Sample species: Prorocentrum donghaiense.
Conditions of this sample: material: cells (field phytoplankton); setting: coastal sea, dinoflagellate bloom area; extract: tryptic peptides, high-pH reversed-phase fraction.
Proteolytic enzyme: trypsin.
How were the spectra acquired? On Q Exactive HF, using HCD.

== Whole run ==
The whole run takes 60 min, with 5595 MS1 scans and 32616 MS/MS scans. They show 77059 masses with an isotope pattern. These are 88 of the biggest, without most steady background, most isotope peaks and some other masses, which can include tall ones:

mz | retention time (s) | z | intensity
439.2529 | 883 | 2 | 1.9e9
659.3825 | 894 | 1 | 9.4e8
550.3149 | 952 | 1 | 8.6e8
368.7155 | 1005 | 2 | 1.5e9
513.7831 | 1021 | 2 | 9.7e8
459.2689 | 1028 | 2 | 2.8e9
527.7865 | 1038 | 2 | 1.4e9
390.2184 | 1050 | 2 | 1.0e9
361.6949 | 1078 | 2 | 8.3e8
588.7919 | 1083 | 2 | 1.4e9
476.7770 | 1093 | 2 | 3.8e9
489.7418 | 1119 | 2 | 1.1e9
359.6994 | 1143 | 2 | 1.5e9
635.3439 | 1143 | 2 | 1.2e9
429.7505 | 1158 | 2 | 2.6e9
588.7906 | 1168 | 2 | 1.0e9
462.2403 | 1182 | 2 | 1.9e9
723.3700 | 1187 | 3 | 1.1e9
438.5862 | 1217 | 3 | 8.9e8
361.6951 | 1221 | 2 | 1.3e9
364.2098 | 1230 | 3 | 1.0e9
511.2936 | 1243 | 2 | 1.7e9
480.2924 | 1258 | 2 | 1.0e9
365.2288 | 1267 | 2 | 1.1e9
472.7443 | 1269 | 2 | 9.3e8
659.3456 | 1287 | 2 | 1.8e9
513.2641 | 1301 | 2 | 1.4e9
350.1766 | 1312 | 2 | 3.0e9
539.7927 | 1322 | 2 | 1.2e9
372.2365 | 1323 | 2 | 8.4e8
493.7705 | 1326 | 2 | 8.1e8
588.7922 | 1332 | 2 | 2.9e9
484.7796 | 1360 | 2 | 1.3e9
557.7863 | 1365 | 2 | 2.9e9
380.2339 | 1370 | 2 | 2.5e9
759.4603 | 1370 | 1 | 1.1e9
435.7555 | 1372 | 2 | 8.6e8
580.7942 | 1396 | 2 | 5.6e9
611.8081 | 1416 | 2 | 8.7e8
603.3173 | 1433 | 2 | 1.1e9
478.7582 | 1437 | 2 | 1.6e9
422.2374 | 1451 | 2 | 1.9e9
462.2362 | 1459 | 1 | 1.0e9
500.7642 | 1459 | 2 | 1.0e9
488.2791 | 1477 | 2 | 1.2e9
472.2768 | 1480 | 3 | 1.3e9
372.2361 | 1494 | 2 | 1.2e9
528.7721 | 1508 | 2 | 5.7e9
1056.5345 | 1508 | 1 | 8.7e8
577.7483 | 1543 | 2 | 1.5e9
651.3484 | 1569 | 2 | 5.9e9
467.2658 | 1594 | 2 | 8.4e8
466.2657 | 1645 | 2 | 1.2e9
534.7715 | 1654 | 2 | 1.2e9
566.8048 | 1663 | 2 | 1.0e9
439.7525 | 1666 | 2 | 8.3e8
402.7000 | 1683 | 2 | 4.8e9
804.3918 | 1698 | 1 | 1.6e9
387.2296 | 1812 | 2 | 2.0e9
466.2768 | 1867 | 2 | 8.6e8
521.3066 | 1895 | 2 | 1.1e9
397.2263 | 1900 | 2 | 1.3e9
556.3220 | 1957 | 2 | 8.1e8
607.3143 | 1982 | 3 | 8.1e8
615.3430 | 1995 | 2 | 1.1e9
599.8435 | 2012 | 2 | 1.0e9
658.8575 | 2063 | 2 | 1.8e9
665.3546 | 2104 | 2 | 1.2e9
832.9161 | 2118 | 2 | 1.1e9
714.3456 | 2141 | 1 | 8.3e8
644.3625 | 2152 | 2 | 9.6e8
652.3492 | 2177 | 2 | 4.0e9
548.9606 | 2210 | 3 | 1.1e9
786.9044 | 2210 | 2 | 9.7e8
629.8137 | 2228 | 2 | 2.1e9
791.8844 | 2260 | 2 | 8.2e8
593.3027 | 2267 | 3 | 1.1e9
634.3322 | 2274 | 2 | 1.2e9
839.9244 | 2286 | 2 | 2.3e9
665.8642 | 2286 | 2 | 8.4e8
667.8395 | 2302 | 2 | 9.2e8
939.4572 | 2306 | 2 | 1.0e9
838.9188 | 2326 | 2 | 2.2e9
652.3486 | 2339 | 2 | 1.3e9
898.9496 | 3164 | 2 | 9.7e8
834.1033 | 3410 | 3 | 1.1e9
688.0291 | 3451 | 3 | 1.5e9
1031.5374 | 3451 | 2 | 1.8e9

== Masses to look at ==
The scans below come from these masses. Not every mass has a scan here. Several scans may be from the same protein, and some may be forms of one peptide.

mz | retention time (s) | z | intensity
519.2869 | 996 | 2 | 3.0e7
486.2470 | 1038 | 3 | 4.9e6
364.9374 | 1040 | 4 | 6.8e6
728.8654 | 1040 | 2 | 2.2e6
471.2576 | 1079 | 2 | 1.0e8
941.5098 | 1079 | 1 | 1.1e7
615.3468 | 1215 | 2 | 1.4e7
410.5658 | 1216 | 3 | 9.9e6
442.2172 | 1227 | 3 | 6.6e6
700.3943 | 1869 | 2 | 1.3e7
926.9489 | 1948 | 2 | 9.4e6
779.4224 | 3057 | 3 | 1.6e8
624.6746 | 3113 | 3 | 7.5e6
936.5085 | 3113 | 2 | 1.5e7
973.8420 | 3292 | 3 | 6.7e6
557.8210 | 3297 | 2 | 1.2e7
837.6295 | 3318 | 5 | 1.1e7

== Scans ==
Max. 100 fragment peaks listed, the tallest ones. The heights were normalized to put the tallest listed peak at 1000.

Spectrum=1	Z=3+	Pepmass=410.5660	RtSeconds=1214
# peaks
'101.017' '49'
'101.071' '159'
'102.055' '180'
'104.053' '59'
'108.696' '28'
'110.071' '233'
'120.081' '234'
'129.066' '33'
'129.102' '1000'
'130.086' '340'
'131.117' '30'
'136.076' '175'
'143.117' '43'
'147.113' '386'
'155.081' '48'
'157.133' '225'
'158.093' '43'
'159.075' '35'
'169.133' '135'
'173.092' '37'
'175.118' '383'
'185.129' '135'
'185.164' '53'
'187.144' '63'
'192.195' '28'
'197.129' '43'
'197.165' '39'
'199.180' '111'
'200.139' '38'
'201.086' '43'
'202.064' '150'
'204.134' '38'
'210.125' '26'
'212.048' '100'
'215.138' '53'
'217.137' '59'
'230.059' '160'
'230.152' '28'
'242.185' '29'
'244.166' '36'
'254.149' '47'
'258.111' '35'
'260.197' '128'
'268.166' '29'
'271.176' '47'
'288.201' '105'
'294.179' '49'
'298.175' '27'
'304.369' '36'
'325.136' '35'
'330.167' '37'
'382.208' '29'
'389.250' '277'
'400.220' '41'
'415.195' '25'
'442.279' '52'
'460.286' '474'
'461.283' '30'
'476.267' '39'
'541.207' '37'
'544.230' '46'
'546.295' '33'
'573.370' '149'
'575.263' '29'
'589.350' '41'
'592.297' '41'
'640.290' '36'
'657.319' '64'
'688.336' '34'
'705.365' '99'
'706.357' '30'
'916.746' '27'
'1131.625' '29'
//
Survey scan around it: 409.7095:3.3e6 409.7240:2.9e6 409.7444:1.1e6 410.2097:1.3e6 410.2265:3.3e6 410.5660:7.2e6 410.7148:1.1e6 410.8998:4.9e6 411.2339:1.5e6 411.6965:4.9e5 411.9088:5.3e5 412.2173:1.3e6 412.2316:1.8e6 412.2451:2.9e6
Likeliest peptide: AKAEEQLATLR
Confidence in the match: 98%
From: Uncharacterized protein (PCOR1329_LOCUS40559, A0ABN9TN49, Prorocentrum cordatum)
Ion assignments:
460.29	y4
175.12	y1
389.25	y3
102.06	imm E
101.07	imm Q
573.37	y5
288.20	y2
657.32	b6
442.28	y4-H2O
271.18	b3
254.15	b3-NH3
158.09	y1-NH3
400.22	b4
200.14	b2
640.29	b6-NH3
382.21	b4-H2O

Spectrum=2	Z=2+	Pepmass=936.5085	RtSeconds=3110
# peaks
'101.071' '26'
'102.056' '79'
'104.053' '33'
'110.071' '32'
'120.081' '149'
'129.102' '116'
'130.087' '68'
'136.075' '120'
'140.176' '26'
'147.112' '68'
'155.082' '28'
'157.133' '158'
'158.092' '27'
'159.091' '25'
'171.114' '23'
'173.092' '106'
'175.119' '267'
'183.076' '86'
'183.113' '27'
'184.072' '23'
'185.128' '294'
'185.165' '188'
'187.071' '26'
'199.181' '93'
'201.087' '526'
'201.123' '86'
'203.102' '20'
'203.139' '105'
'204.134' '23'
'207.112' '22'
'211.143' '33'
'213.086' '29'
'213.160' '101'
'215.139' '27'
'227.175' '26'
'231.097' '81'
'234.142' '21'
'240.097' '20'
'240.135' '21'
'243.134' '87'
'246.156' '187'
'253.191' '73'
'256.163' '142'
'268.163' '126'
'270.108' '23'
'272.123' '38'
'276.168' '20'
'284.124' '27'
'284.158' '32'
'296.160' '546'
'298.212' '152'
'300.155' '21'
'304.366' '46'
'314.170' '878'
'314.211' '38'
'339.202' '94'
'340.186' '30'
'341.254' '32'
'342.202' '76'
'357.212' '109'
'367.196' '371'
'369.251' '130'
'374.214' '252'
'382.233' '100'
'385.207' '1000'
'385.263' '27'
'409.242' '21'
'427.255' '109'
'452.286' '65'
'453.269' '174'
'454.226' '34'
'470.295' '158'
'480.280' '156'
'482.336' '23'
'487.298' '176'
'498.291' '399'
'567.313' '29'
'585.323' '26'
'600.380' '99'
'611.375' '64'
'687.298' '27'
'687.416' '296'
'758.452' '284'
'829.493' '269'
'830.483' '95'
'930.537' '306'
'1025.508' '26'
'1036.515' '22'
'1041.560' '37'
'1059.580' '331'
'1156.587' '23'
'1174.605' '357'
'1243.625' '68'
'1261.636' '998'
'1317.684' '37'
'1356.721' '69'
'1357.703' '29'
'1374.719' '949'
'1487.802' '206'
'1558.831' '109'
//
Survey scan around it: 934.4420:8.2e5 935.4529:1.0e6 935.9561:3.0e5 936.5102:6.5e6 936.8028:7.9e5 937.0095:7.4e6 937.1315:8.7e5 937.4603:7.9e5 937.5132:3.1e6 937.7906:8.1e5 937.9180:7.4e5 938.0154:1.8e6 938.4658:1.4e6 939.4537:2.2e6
Likeliest peptide: EALAILSDETAASLLQAR
Confidence in the match: 99%
From: Uncharacterized protein (PCOR1329_LOCUS40559, A0ABN9TN49, Prorocentrum cordatum)
Ion assignments:
385.21	b4
1261.64	y12
1374.72	y13
314.17	b3
296.16	b3-H2O
201.09	b2
498.29	b5
367.20	b4-H2O
1174.61	y11
1059.58	y10
930.54	y9
687.42	y6
185.13	int. AL
758.45	y7
829.49	y8
175.12	y1
374.21	y3
1487.80	y14
246.16	y2
487.30	y4
470.30	a5
157.13	int. AL-CO
480.28	b5-H2O
298.21	int. LAI
256.16	int. ALA
369.25	int. ALAI
1558.83	y15
357.21	a4
173.09	a2
600.38	y5
199.18	int. IL-CO
183.08	b2-H2O
201.12	int. LS
231.10	int. ET
102.06	a1
1356.72	y13-H2O
1243.63	y12-H2O
611.38	b6
1041.56	y10-H2O
213.09	int. ET-H2O
1357.70	y13-NH3
183.11	int. LS-H2O
158.09	y1-NH3
227.18	int. IL
1025.51	b10-H2O
101.07	imm Q
1156.59	y11-H2O
203.10	int. ET-CO

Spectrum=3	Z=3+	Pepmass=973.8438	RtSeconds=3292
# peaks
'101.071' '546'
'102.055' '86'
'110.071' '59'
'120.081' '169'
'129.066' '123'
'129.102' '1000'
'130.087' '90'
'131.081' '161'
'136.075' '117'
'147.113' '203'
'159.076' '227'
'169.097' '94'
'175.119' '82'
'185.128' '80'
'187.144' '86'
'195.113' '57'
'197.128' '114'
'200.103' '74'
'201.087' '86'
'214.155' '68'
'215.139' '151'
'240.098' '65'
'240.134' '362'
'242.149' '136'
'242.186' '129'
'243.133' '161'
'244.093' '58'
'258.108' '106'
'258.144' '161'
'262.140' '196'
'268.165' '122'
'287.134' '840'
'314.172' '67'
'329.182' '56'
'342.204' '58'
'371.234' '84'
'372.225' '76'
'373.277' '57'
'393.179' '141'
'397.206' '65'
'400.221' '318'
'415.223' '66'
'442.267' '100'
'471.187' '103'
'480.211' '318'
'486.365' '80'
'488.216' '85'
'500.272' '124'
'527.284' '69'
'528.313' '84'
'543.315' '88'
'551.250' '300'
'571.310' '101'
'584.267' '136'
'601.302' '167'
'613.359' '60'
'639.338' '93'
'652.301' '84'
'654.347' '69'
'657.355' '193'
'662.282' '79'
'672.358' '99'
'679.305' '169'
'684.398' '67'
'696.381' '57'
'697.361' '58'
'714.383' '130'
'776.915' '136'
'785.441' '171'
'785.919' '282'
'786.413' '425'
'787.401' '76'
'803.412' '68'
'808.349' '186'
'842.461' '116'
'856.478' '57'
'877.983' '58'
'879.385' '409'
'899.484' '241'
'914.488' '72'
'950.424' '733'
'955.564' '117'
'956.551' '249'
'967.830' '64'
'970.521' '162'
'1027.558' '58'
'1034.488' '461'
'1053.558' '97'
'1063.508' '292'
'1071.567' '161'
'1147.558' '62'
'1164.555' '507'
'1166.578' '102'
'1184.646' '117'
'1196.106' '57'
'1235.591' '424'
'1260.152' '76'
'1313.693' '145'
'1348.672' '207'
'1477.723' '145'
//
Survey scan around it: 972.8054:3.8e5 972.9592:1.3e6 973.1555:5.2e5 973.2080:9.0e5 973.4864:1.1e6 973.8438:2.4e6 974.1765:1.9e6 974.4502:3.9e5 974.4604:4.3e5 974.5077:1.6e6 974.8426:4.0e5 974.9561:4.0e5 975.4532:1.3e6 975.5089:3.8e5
Likeliest peptide: no confident match

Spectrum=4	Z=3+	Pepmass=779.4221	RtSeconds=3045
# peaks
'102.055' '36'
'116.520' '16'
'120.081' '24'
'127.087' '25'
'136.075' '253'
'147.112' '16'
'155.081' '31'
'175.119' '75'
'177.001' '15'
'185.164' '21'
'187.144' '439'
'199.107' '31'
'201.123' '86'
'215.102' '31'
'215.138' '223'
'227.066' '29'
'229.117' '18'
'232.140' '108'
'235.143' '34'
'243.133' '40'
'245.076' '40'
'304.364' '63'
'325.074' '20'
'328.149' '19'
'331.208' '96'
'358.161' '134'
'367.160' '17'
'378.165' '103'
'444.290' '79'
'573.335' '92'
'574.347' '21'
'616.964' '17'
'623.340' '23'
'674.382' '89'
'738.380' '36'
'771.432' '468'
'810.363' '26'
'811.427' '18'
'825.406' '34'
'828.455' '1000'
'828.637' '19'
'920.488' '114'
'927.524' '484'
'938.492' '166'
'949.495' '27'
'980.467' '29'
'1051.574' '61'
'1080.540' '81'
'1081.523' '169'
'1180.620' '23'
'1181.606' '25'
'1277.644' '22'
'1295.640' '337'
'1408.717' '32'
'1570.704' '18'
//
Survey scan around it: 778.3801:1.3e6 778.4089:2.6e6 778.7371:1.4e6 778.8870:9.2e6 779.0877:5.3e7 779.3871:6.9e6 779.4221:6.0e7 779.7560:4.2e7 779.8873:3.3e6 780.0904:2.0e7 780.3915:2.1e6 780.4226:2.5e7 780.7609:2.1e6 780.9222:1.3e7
Likeliest peptide: TLTAVHDSILEDIVGPTEIVGR isolated at M+1
Confidence in the match: 99%
From: 40S ribosomal protein S7 (PCOR1329_LOCUS21439, A0ABN9RNP8, Prorocentrum cordatum)
Ion assignments:
828.46	y8
927.52	y9
771.43	y7
187.14	a2
1295.64	b12
215.14	b2
938.49	b9
358.16	int. LED
920.49	b9-H2O
232.14	y2
331.21	y3
573.34	y5
674.38	y6
201.12	int. SI
444.29	y4
175.12	y1
1051.57	b10
245.08	int. ED
243.13	int. LE
738.38	b7
102.06	imm E
825.41	b8
1408.72	b13
199.11	int. PT
155.08	int. GP
227.07	int. ED-H2O
127.09	int. GP-CO
1180.62	b11
1277.64	b12-H2O
328.15	int. PTE
229.12	int. DI
811.43	y8-NH3

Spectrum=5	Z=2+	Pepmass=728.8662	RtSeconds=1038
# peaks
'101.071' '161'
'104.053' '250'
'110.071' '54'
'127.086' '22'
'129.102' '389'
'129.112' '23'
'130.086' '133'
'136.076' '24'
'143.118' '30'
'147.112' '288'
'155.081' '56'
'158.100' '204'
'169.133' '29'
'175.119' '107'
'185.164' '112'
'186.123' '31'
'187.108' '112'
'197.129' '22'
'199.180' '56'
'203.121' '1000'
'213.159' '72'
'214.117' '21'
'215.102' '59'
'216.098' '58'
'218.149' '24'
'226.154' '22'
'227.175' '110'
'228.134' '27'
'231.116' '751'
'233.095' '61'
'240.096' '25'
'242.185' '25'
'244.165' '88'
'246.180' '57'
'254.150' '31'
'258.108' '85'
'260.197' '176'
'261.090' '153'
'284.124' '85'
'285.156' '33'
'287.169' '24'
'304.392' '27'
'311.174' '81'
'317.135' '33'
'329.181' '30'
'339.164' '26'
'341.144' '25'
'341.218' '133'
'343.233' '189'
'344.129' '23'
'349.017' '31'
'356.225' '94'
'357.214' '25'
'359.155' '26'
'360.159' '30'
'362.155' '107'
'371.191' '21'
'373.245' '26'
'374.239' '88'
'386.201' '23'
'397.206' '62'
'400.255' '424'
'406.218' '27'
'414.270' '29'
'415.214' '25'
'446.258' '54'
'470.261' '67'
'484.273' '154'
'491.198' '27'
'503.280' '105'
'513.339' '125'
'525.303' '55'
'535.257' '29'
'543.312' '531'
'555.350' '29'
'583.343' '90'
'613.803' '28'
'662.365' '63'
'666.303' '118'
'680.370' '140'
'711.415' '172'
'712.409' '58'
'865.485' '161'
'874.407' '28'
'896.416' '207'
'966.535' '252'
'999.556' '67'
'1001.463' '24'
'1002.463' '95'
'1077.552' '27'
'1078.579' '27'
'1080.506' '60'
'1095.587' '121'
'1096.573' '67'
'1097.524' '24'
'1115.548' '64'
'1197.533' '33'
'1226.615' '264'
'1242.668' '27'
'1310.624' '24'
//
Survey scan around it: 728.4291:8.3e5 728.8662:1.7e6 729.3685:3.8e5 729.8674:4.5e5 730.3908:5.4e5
Likeliest peptide: MVMETGKHPGELK
Confidence in the match: 99%
From: Pyrroline-5-carboxylate reductase (PCOR1329_LOCUS69508, A0ABN9WQ09, Prorocentrum cordatum)
Ion assignments:
203.12	a2
231.12	b2
543.31	y5
129.10	y1-H2O
147.11	y1
1226.62	y11
966.54	y9
104.05	imm M
896.42	b8-H2O
260.20	y2
865.49	y8
261.09	int. ME
680.37	y6
130.09	y1-NH3
1095.59	y10
362.16	b3
284.12	int. PGE
662.37	y6-H2O
397.21	int. PGEL
233.10	int. ME-CO
155.08	int. PG
525.30	y5-H2O
446.26	y4
110.07	imm H
1197.53	b11
186.12	int. GK
360.16	int. VME
491.20	b4
242.19	y2-H2O
1310.62	b12
287.17	int. TGK
127.09	int. PG-CO

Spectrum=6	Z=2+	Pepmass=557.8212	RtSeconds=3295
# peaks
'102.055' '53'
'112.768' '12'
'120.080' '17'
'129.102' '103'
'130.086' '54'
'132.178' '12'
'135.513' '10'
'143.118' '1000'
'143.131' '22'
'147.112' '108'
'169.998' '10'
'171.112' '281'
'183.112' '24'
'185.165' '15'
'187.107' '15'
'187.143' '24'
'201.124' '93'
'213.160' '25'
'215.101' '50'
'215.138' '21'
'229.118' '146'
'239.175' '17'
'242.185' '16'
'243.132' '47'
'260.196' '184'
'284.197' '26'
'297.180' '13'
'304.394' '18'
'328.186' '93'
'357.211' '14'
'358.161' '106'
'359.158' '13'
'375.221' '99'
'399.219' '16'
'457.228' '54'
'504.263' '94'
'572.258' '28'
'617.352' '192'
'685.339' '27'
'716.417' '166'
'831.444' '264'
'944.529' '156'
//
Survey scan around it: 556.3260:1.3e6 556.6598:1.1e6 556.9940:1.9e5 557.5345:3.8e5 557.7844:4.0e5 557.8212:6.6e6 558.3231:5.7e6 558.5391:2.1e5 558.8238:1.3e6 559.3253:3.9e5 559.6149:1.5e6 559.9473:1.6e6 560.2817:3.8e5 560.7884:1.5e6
Likeliest peptide: GILDVLEDLK
Confidence in the match: 99%
From: Uncharacterized protein (PCOR1329_LOCUS40559, A0ABN9TN49, Prorocentrum cordatum)
Ion assignments:
143.12	a2
171.11	b2
831.44	y7
617.35	y5
260.20	y2
716.42	y6
944.53	y8
229.12	int. LD
147.11	y1
358.16	int. LED
129.10	y1-H2O
375.22	y3
504.26	y4
201.12	int. LD-CO
328.19	int. LDV
457.23	int. DVLE
130.09	y1-NH3
102.06	imm E
215.10	int. DV
243.13	int. LE
284.20	b3
213.16	int. VL
215.14	int. LE-CO
242.19	y2-H2O
399.22	b4
187.11	int. DV-CO
185.17	int. VL-CO
357.21	y3-H2O

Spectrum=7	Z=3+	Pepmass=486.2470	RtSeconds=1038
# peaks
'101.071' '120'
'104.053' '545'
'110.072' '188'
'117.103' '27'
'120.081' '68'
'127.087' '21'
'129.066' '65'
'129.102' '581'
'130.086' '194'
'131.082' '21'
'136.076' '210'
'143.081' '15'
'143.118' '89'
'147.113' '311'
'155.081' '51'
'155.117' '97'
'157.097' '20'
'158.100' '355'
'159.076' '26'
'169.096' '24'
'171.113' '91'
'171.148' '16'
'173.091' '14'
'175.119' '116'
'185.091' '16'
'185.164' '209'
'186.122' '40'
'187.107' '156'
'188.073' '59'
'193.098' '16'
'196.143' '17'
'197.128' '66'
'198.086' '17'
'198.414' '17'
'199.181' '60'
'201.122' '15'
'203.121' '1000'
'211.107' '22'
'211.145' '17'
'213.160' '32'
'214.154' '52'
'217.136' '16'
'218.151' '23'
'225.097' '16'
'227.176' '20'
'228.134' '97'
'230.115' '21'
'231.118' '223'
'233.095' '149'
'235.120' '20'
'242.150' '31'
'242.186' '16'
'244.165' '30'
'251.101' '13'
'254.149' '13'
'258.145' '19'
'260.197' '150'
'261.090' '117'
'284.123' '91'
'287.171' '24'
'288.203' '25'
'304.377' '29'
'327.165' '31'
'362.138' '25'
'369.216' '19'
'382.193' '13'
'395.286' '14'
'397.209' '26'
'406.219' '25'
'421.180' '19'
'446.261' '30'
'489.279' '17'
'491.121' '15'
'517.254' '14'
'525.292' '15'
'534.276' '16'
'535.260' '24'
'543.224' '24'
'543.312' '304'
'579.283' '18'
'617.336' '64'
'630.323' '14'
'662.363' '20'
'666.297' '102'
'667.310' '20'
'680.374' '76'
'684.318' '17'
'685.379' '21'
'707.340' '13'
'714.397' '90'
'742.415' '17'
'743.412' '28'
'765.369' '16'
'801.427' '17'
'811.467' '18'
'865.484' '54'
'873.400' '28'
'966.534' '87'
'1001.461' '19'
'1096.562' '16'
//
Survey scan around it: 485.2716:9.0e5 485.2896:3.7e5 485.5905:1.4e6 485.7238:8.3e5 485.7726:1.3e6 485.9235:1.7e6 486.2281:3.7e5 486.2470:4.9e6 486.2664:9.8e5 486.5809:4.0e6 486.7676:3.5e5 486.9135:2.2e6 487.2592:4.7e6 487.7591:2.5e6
The same neutral mass as scan 5, in a different charge state and at about the same time. The peaks in common include that scan's b2, y1, y2, y4, y5, y6, y8 and y9.
Likeliest peptide: MVMETGKHPGELK
Confidence in the match: 99%
From: Pyrroline-5-carboxylate reductase (PCOR1329_LOCUS69508, A0ABN9WQ09, Prorocentrum cordatum)
Ion assignments:
203.12	a2
129.10	y1-H2O
104.05	imm M
147.11	y1
543.31	y5
231.12	b2
130.09	y1-NH3
110.07	imm H
260.20	y2
233.10	int. ME-CO
261.09	int. ME
284.12	int. PGE
966.53	y9
680.37	y6
865.48	y8
155.08	int. PG
186.12	int. GK
446.26	y4
397.21	int. PGEL
159.08	int. TG
362.14	int. MET
287.17	int. TGK
131.08	int. TG-CO
127.09	int. PG-CO
662.36	y6-H2O
235.12	int. HP
421.18	int. HPGE
242.19	y2-H2O

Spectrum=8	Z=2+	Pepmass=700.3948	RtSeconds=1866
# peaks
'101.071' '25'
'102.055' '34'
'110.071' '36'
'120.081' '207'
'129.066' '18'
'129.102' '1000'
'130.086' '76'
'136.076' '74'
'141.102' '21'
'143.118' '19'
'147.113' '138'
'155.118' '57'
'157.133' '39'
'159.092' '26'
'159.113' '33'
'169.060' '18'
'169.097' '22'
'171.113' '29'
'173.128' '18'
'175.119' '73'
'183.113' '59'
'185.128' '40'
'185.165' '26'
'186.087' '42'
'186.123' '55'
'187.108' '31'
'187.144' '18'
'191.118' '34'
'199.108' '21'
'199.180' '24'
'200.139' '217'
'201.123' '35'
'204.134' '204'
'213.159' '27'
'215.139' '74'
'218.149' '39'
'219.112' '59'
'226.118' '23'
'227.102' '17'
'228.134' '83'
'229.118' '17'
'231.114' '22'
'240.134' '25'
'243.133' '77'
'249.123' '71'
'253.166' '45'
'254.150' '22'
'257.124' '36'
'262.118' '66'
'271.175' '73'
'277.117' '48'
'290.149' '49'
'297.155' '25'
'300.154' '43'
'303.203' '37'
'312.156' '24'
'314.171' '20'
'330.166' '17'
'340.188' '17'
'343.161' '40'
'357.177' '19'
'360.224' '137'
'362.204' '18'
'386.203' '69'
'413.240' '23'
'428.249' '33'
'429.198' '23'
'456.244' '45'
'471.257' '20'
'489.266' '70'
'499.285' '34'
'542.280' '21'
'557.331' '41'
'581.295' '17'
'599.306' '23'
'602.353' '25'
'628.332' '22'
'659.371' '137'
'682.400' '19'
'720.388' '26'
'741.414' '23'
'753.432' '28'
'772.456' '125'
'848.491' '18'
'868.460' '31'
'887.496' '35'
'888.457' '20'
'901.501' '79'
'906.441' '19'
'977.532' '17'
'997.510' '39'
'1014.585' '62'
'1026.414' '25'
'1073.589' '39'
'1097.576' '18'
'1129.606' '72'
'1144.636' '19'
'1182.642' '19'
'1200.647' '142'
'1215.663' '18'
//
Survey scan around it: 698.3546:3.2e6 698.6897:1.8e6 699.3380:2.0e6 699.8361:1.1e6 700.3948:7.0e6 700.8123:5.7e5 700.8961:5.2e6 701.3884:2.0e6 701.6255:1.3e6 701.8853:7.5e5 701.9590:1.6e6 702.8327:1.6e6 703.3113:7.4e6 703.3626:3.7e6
Likeliest peptide: AKADLELGLEGVGK
Confidence in the match: 99%
From: Uncharacterized protein (PCOR1329_LOCUS40559, A0ABN9TN49, Prorocentrum cordatum)
Ion assignments:
129.10	y1-H2O
200.14	b2
204.13	y2
1200.65	y12
147.11	y1
659.37	y7
360.22	y4
772.46	y8
901.50	y9
130.09	y1-NH3
271.18	b3
1129.61	y11
489.27	y5
386.20	b4
1014.59	y10
183.11	b2-NH3
186.12	y2-H2O
253.17	b3-H2O
300.15	int. ADL
343.16	int. EGVG
303.20	y3
499.29	b5
102.06	imm E
428.25	int. KADL
187.11	y2-NH3
602.35	y6
741.41	b7
429.20	int. ADLE
413.24	int. LELG
254.15	b3-NH3
628.33	b6
471.26	y5-H2O
357.18	int. GLEG
1182.64	y12-H2O
1097.58	b11
362.20	b7-H2O++

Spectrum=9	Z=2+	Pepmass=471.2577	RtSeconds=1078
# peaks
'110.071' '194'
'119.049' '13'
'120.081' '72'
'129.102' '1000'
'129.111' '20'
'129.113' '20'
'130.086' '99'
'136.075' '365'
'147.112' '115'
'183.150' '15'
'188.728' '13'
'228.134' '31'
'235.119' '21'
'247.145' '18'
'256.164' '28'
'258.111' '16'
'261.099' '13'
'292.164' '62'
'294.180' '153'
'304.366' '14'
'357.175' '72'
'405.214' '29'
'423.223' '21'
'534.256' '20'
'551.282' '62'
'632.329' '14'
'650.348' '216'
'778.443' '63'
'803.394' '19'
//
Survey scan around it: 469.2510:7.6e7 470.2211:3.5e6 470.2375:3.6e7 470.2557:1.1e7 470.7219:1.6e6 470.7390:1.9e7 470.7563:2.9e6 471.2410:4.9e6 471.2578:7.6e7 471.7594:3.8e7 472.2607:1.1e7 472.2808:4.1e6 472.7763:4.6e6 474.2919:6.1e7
Likeliest peptide: YKVQEFK
Confidence in the match: 99%
From: Uncharacterized protein (PCOR1329_LOCUS40559, A0ABN9TN49, Prorocentrum cordatum)
Ion assignments:
129.10	y1-H2O
136.08	imm Y
650.35	y5
294.18	y2
147.11	y1
130.09	y1-NH3
357.18	int. VQE
120.08	imm F
778.44	y6
551.28	y4
292.16	b2
228.13	int. VQ
405.21	y3-H2O
423.22	y3
534.26	y4-NH3

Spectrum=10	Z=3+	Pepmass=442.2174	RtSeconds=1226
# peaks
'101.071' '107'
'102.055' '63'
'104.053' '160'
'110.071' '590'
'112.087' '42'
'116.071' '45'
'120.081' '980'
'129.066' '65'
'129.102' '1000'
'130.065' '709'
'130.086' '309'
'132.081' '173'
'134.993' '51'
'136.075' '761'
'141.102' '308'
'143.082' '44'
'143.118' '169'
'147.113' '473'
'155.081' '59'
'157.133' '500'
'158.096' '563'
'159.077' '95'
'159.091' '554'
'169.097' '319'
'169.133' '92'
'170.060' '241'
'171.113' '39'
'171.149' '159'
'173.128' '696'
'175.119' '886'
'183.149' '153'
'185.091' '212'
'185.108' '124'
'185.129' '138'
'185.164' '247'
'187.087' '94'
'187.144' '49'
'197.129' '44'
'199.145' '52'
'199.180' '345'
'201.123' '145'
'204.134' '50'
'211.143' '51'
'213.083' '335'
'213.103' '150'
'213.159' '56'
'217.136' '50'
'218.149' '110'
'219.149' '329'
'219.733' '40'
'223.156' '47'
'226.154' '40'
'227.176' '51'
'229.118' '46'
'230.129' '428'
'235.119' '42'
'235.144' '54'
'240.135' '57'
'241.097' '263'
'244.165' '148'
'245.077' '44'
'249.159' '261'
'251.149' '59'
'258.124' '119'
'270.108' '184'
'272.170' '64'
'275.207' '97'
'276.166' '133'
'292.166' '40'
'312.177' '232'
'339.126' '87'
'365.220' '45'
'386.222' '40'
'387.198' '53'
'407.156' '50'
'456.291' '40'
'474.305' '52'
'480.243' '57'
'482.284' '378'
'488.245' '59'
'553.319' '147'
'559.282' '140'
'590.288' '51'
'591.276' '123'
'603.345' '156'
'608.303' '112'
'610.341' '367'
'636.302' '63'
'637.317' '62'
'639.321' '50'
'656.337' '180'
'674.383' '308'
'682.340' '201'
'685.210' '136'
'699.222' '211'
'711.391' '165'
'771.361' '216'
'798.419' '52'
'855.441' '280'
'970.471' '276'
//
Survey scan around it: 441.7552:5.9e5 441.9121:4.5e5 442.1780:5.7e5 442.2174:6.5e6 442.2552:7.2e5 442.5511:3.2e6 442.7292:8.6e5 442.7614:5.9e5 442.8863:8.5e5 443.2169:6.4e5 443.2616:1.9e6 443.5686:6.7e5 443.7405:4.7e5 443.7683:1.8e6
Likeliest peptide: WAPDGSTGAGLHR
Confidence in the match: 99%
From: Methyltransferase type 11 domain-containing protein (PCOR1329_LOCUS83502, A0ABN9YDY0, Prorocentrum cordatum)
Ion assignments:
175.12	y1
110.07	imm H
159.09	imm W
230.13	a2
482.28	y4
610.34	y6
855.44	y9
970.47	y10
312.18	y2
270.11	int. PDG
711.39	y7
553.32	y5
258.12	b2
798.42	y8
112.09	imm R-NH3

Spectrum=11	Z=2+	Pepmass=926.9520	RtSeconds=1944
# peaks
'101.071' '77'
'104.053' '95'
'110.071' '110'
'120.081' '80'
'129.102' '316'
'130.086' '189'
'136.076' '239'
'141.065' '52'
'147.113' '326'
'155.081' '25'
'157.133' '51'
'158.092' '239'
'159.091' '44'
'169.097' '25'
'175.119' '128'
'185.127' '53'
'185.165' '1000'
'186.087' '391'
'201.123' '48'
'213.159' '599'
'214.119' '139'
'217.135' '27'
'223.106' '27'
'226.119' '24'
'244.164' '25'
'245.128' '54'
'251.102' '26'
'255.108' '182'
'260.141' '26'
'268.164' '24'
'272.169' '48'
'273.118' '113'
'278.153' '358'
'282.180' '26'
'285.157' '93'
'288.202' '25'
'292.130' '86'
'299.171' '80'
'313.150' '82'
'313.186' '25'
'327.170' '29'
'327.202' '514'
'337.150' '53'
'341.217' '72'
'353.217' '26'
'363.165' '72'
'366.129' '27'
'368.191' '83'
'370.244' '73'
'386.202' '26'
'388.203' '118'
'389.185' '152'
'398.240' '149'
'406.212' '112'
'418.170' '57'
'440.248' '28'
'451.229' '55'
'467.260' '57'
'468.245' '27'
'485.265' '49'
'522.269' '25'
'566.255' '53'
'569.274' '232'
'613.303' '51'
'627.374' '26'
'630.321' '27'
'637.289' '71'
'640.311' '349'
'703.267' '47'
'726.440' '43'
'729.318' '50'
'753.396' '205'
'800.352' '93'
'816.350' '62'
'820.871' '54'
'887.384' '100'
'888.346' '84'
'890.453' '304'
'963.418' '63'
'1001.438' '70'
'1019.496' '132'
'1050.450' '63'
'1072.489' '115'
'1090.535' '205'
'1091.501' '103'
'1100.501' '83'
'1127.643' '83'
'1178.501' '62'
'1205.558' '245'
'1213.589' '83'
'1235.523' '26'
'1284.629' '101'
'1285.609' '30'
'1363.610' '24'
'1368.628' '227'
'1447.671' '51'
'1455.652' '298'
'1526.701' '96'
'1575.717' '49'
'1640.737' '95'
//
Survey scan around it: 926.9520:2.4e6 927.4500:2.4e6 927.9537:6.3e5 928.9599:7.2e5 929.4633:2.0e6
Likeliest peptide: LVNASYDAEHLAYQMK
Confidence in the match: 75%
Next best: anything else 25%
Ion assignments:
185.17	a2
213.16	b2
327.20	b3
186.09	int. NA
278.15	y2
640.31	y5
147.11	y1
129.10	y1-H2O
890.45	y7
1455.65	y12
1205.56	y10
136.08	imm Y
158.09	int. NA-CO
569.27	y4
1368.63	y11
1090.54	y9
753.40	y6
130.09	y1-NH3
255.11	int. NAS-H2O
389.19	y3-NH3
398.24	b4
214.12	int. VN
1019.50	y8
388.20	y3-H2O
273.12	int. NAS
406.21	y3
110.07	imm H
1284.63	b12
1526.70	y13
1640.74	y14
104.05	imm M
285.16	int. VNA
292.13	int. YQ
1100.50	b10
1213.59	b11
101.07	imm Q
370.24	a4
363.17	int. AYQ
467.26	b5-H2O
451.23	int. AEHL
820.87	y14++
185.13	int. LA
157.13	int. LA-CO
1447.67	b13
223.11	int. SY-CO
468.25	b5-NH3
630.32	b6-H2O
366.13	int. SYD
251.10	int. SY
260.14	y2-H2O

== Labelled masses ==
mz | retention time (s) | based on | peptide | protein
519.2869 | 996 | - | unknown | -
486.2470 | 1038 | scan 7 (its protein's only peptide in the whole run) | MVMETGKHPGELK | Pyrroline-5-carboxylate reductase (A0ABN9WQ09) (rests on one peptide)
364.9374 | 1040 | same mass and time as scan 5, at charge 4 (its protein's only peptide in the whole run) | MVMETGKHPGELK | Pyrroline-5-carboxylate reductase (A0ABN9WQ09) (rests on one peptide)
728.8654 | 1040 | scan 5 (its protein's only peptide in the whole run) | MVMETGKHPGELK | Pyrroline-5-carboxylate reductase (A0ABN9WQ09) (rests on one peptide)
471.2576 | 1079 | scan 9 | YKVQEFK | Uncharacterized protein (A0ABN9TN49)
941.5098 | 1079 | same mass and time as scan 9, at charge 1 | YKVQEFK | Uncharacterized protein (A0ABN9TN49)
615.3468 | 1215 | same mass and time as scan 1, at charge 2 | AKAEEQLATLR | Uncharacterized protein (A0ABN9TN49)
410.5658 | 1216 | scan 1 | AKAEEQLATLR | Uncharacterized protein (A0ABN9TN49)
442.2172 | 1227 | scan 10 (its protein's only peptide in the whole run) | WAPDGSTGAGLHR | Methyltransferase type 11 domain-containing protein (A0ABN9YDY0) (rests on one peptide)
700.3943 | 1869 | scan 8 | AKADLELGLEGVGK | Uncharacterized protein (A0ABN9TN49)
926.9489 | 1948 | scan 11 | LVNASYDAEHLAYQMK (uncertain) | -
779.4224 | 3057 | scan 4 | TLTAVHDSILEDIVGPTEIVGR isolated at M+1 | 40S ribosomal protein S7 (A0ABN9RNP8)
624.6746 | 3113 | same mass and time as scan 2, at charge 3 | EALAILSDETAASLLQAR | Uncharacterized protein (A0ABN9TN49)
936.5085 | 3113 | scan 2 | EALAILSDETAASLLQAR | Uncharacterized protein (A0ABN9TN49)
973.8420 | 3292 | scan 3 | unknown | -
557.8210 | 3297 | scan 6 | GILDVLEDLK | Uncharacterized protein (A0ABN9TN49)
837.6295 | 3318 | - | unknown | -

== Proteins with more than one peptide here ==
- Scans 1, 2, 6, 8 and 9: 5 peptides of Uncharacterized protein (PCOR1329_LOCUS40559, A0ABN9TN49, Prorocentrum cordatum). These scans cover residues 219-239, 506-519, 593-599 and 656-673 of its 1749 residues.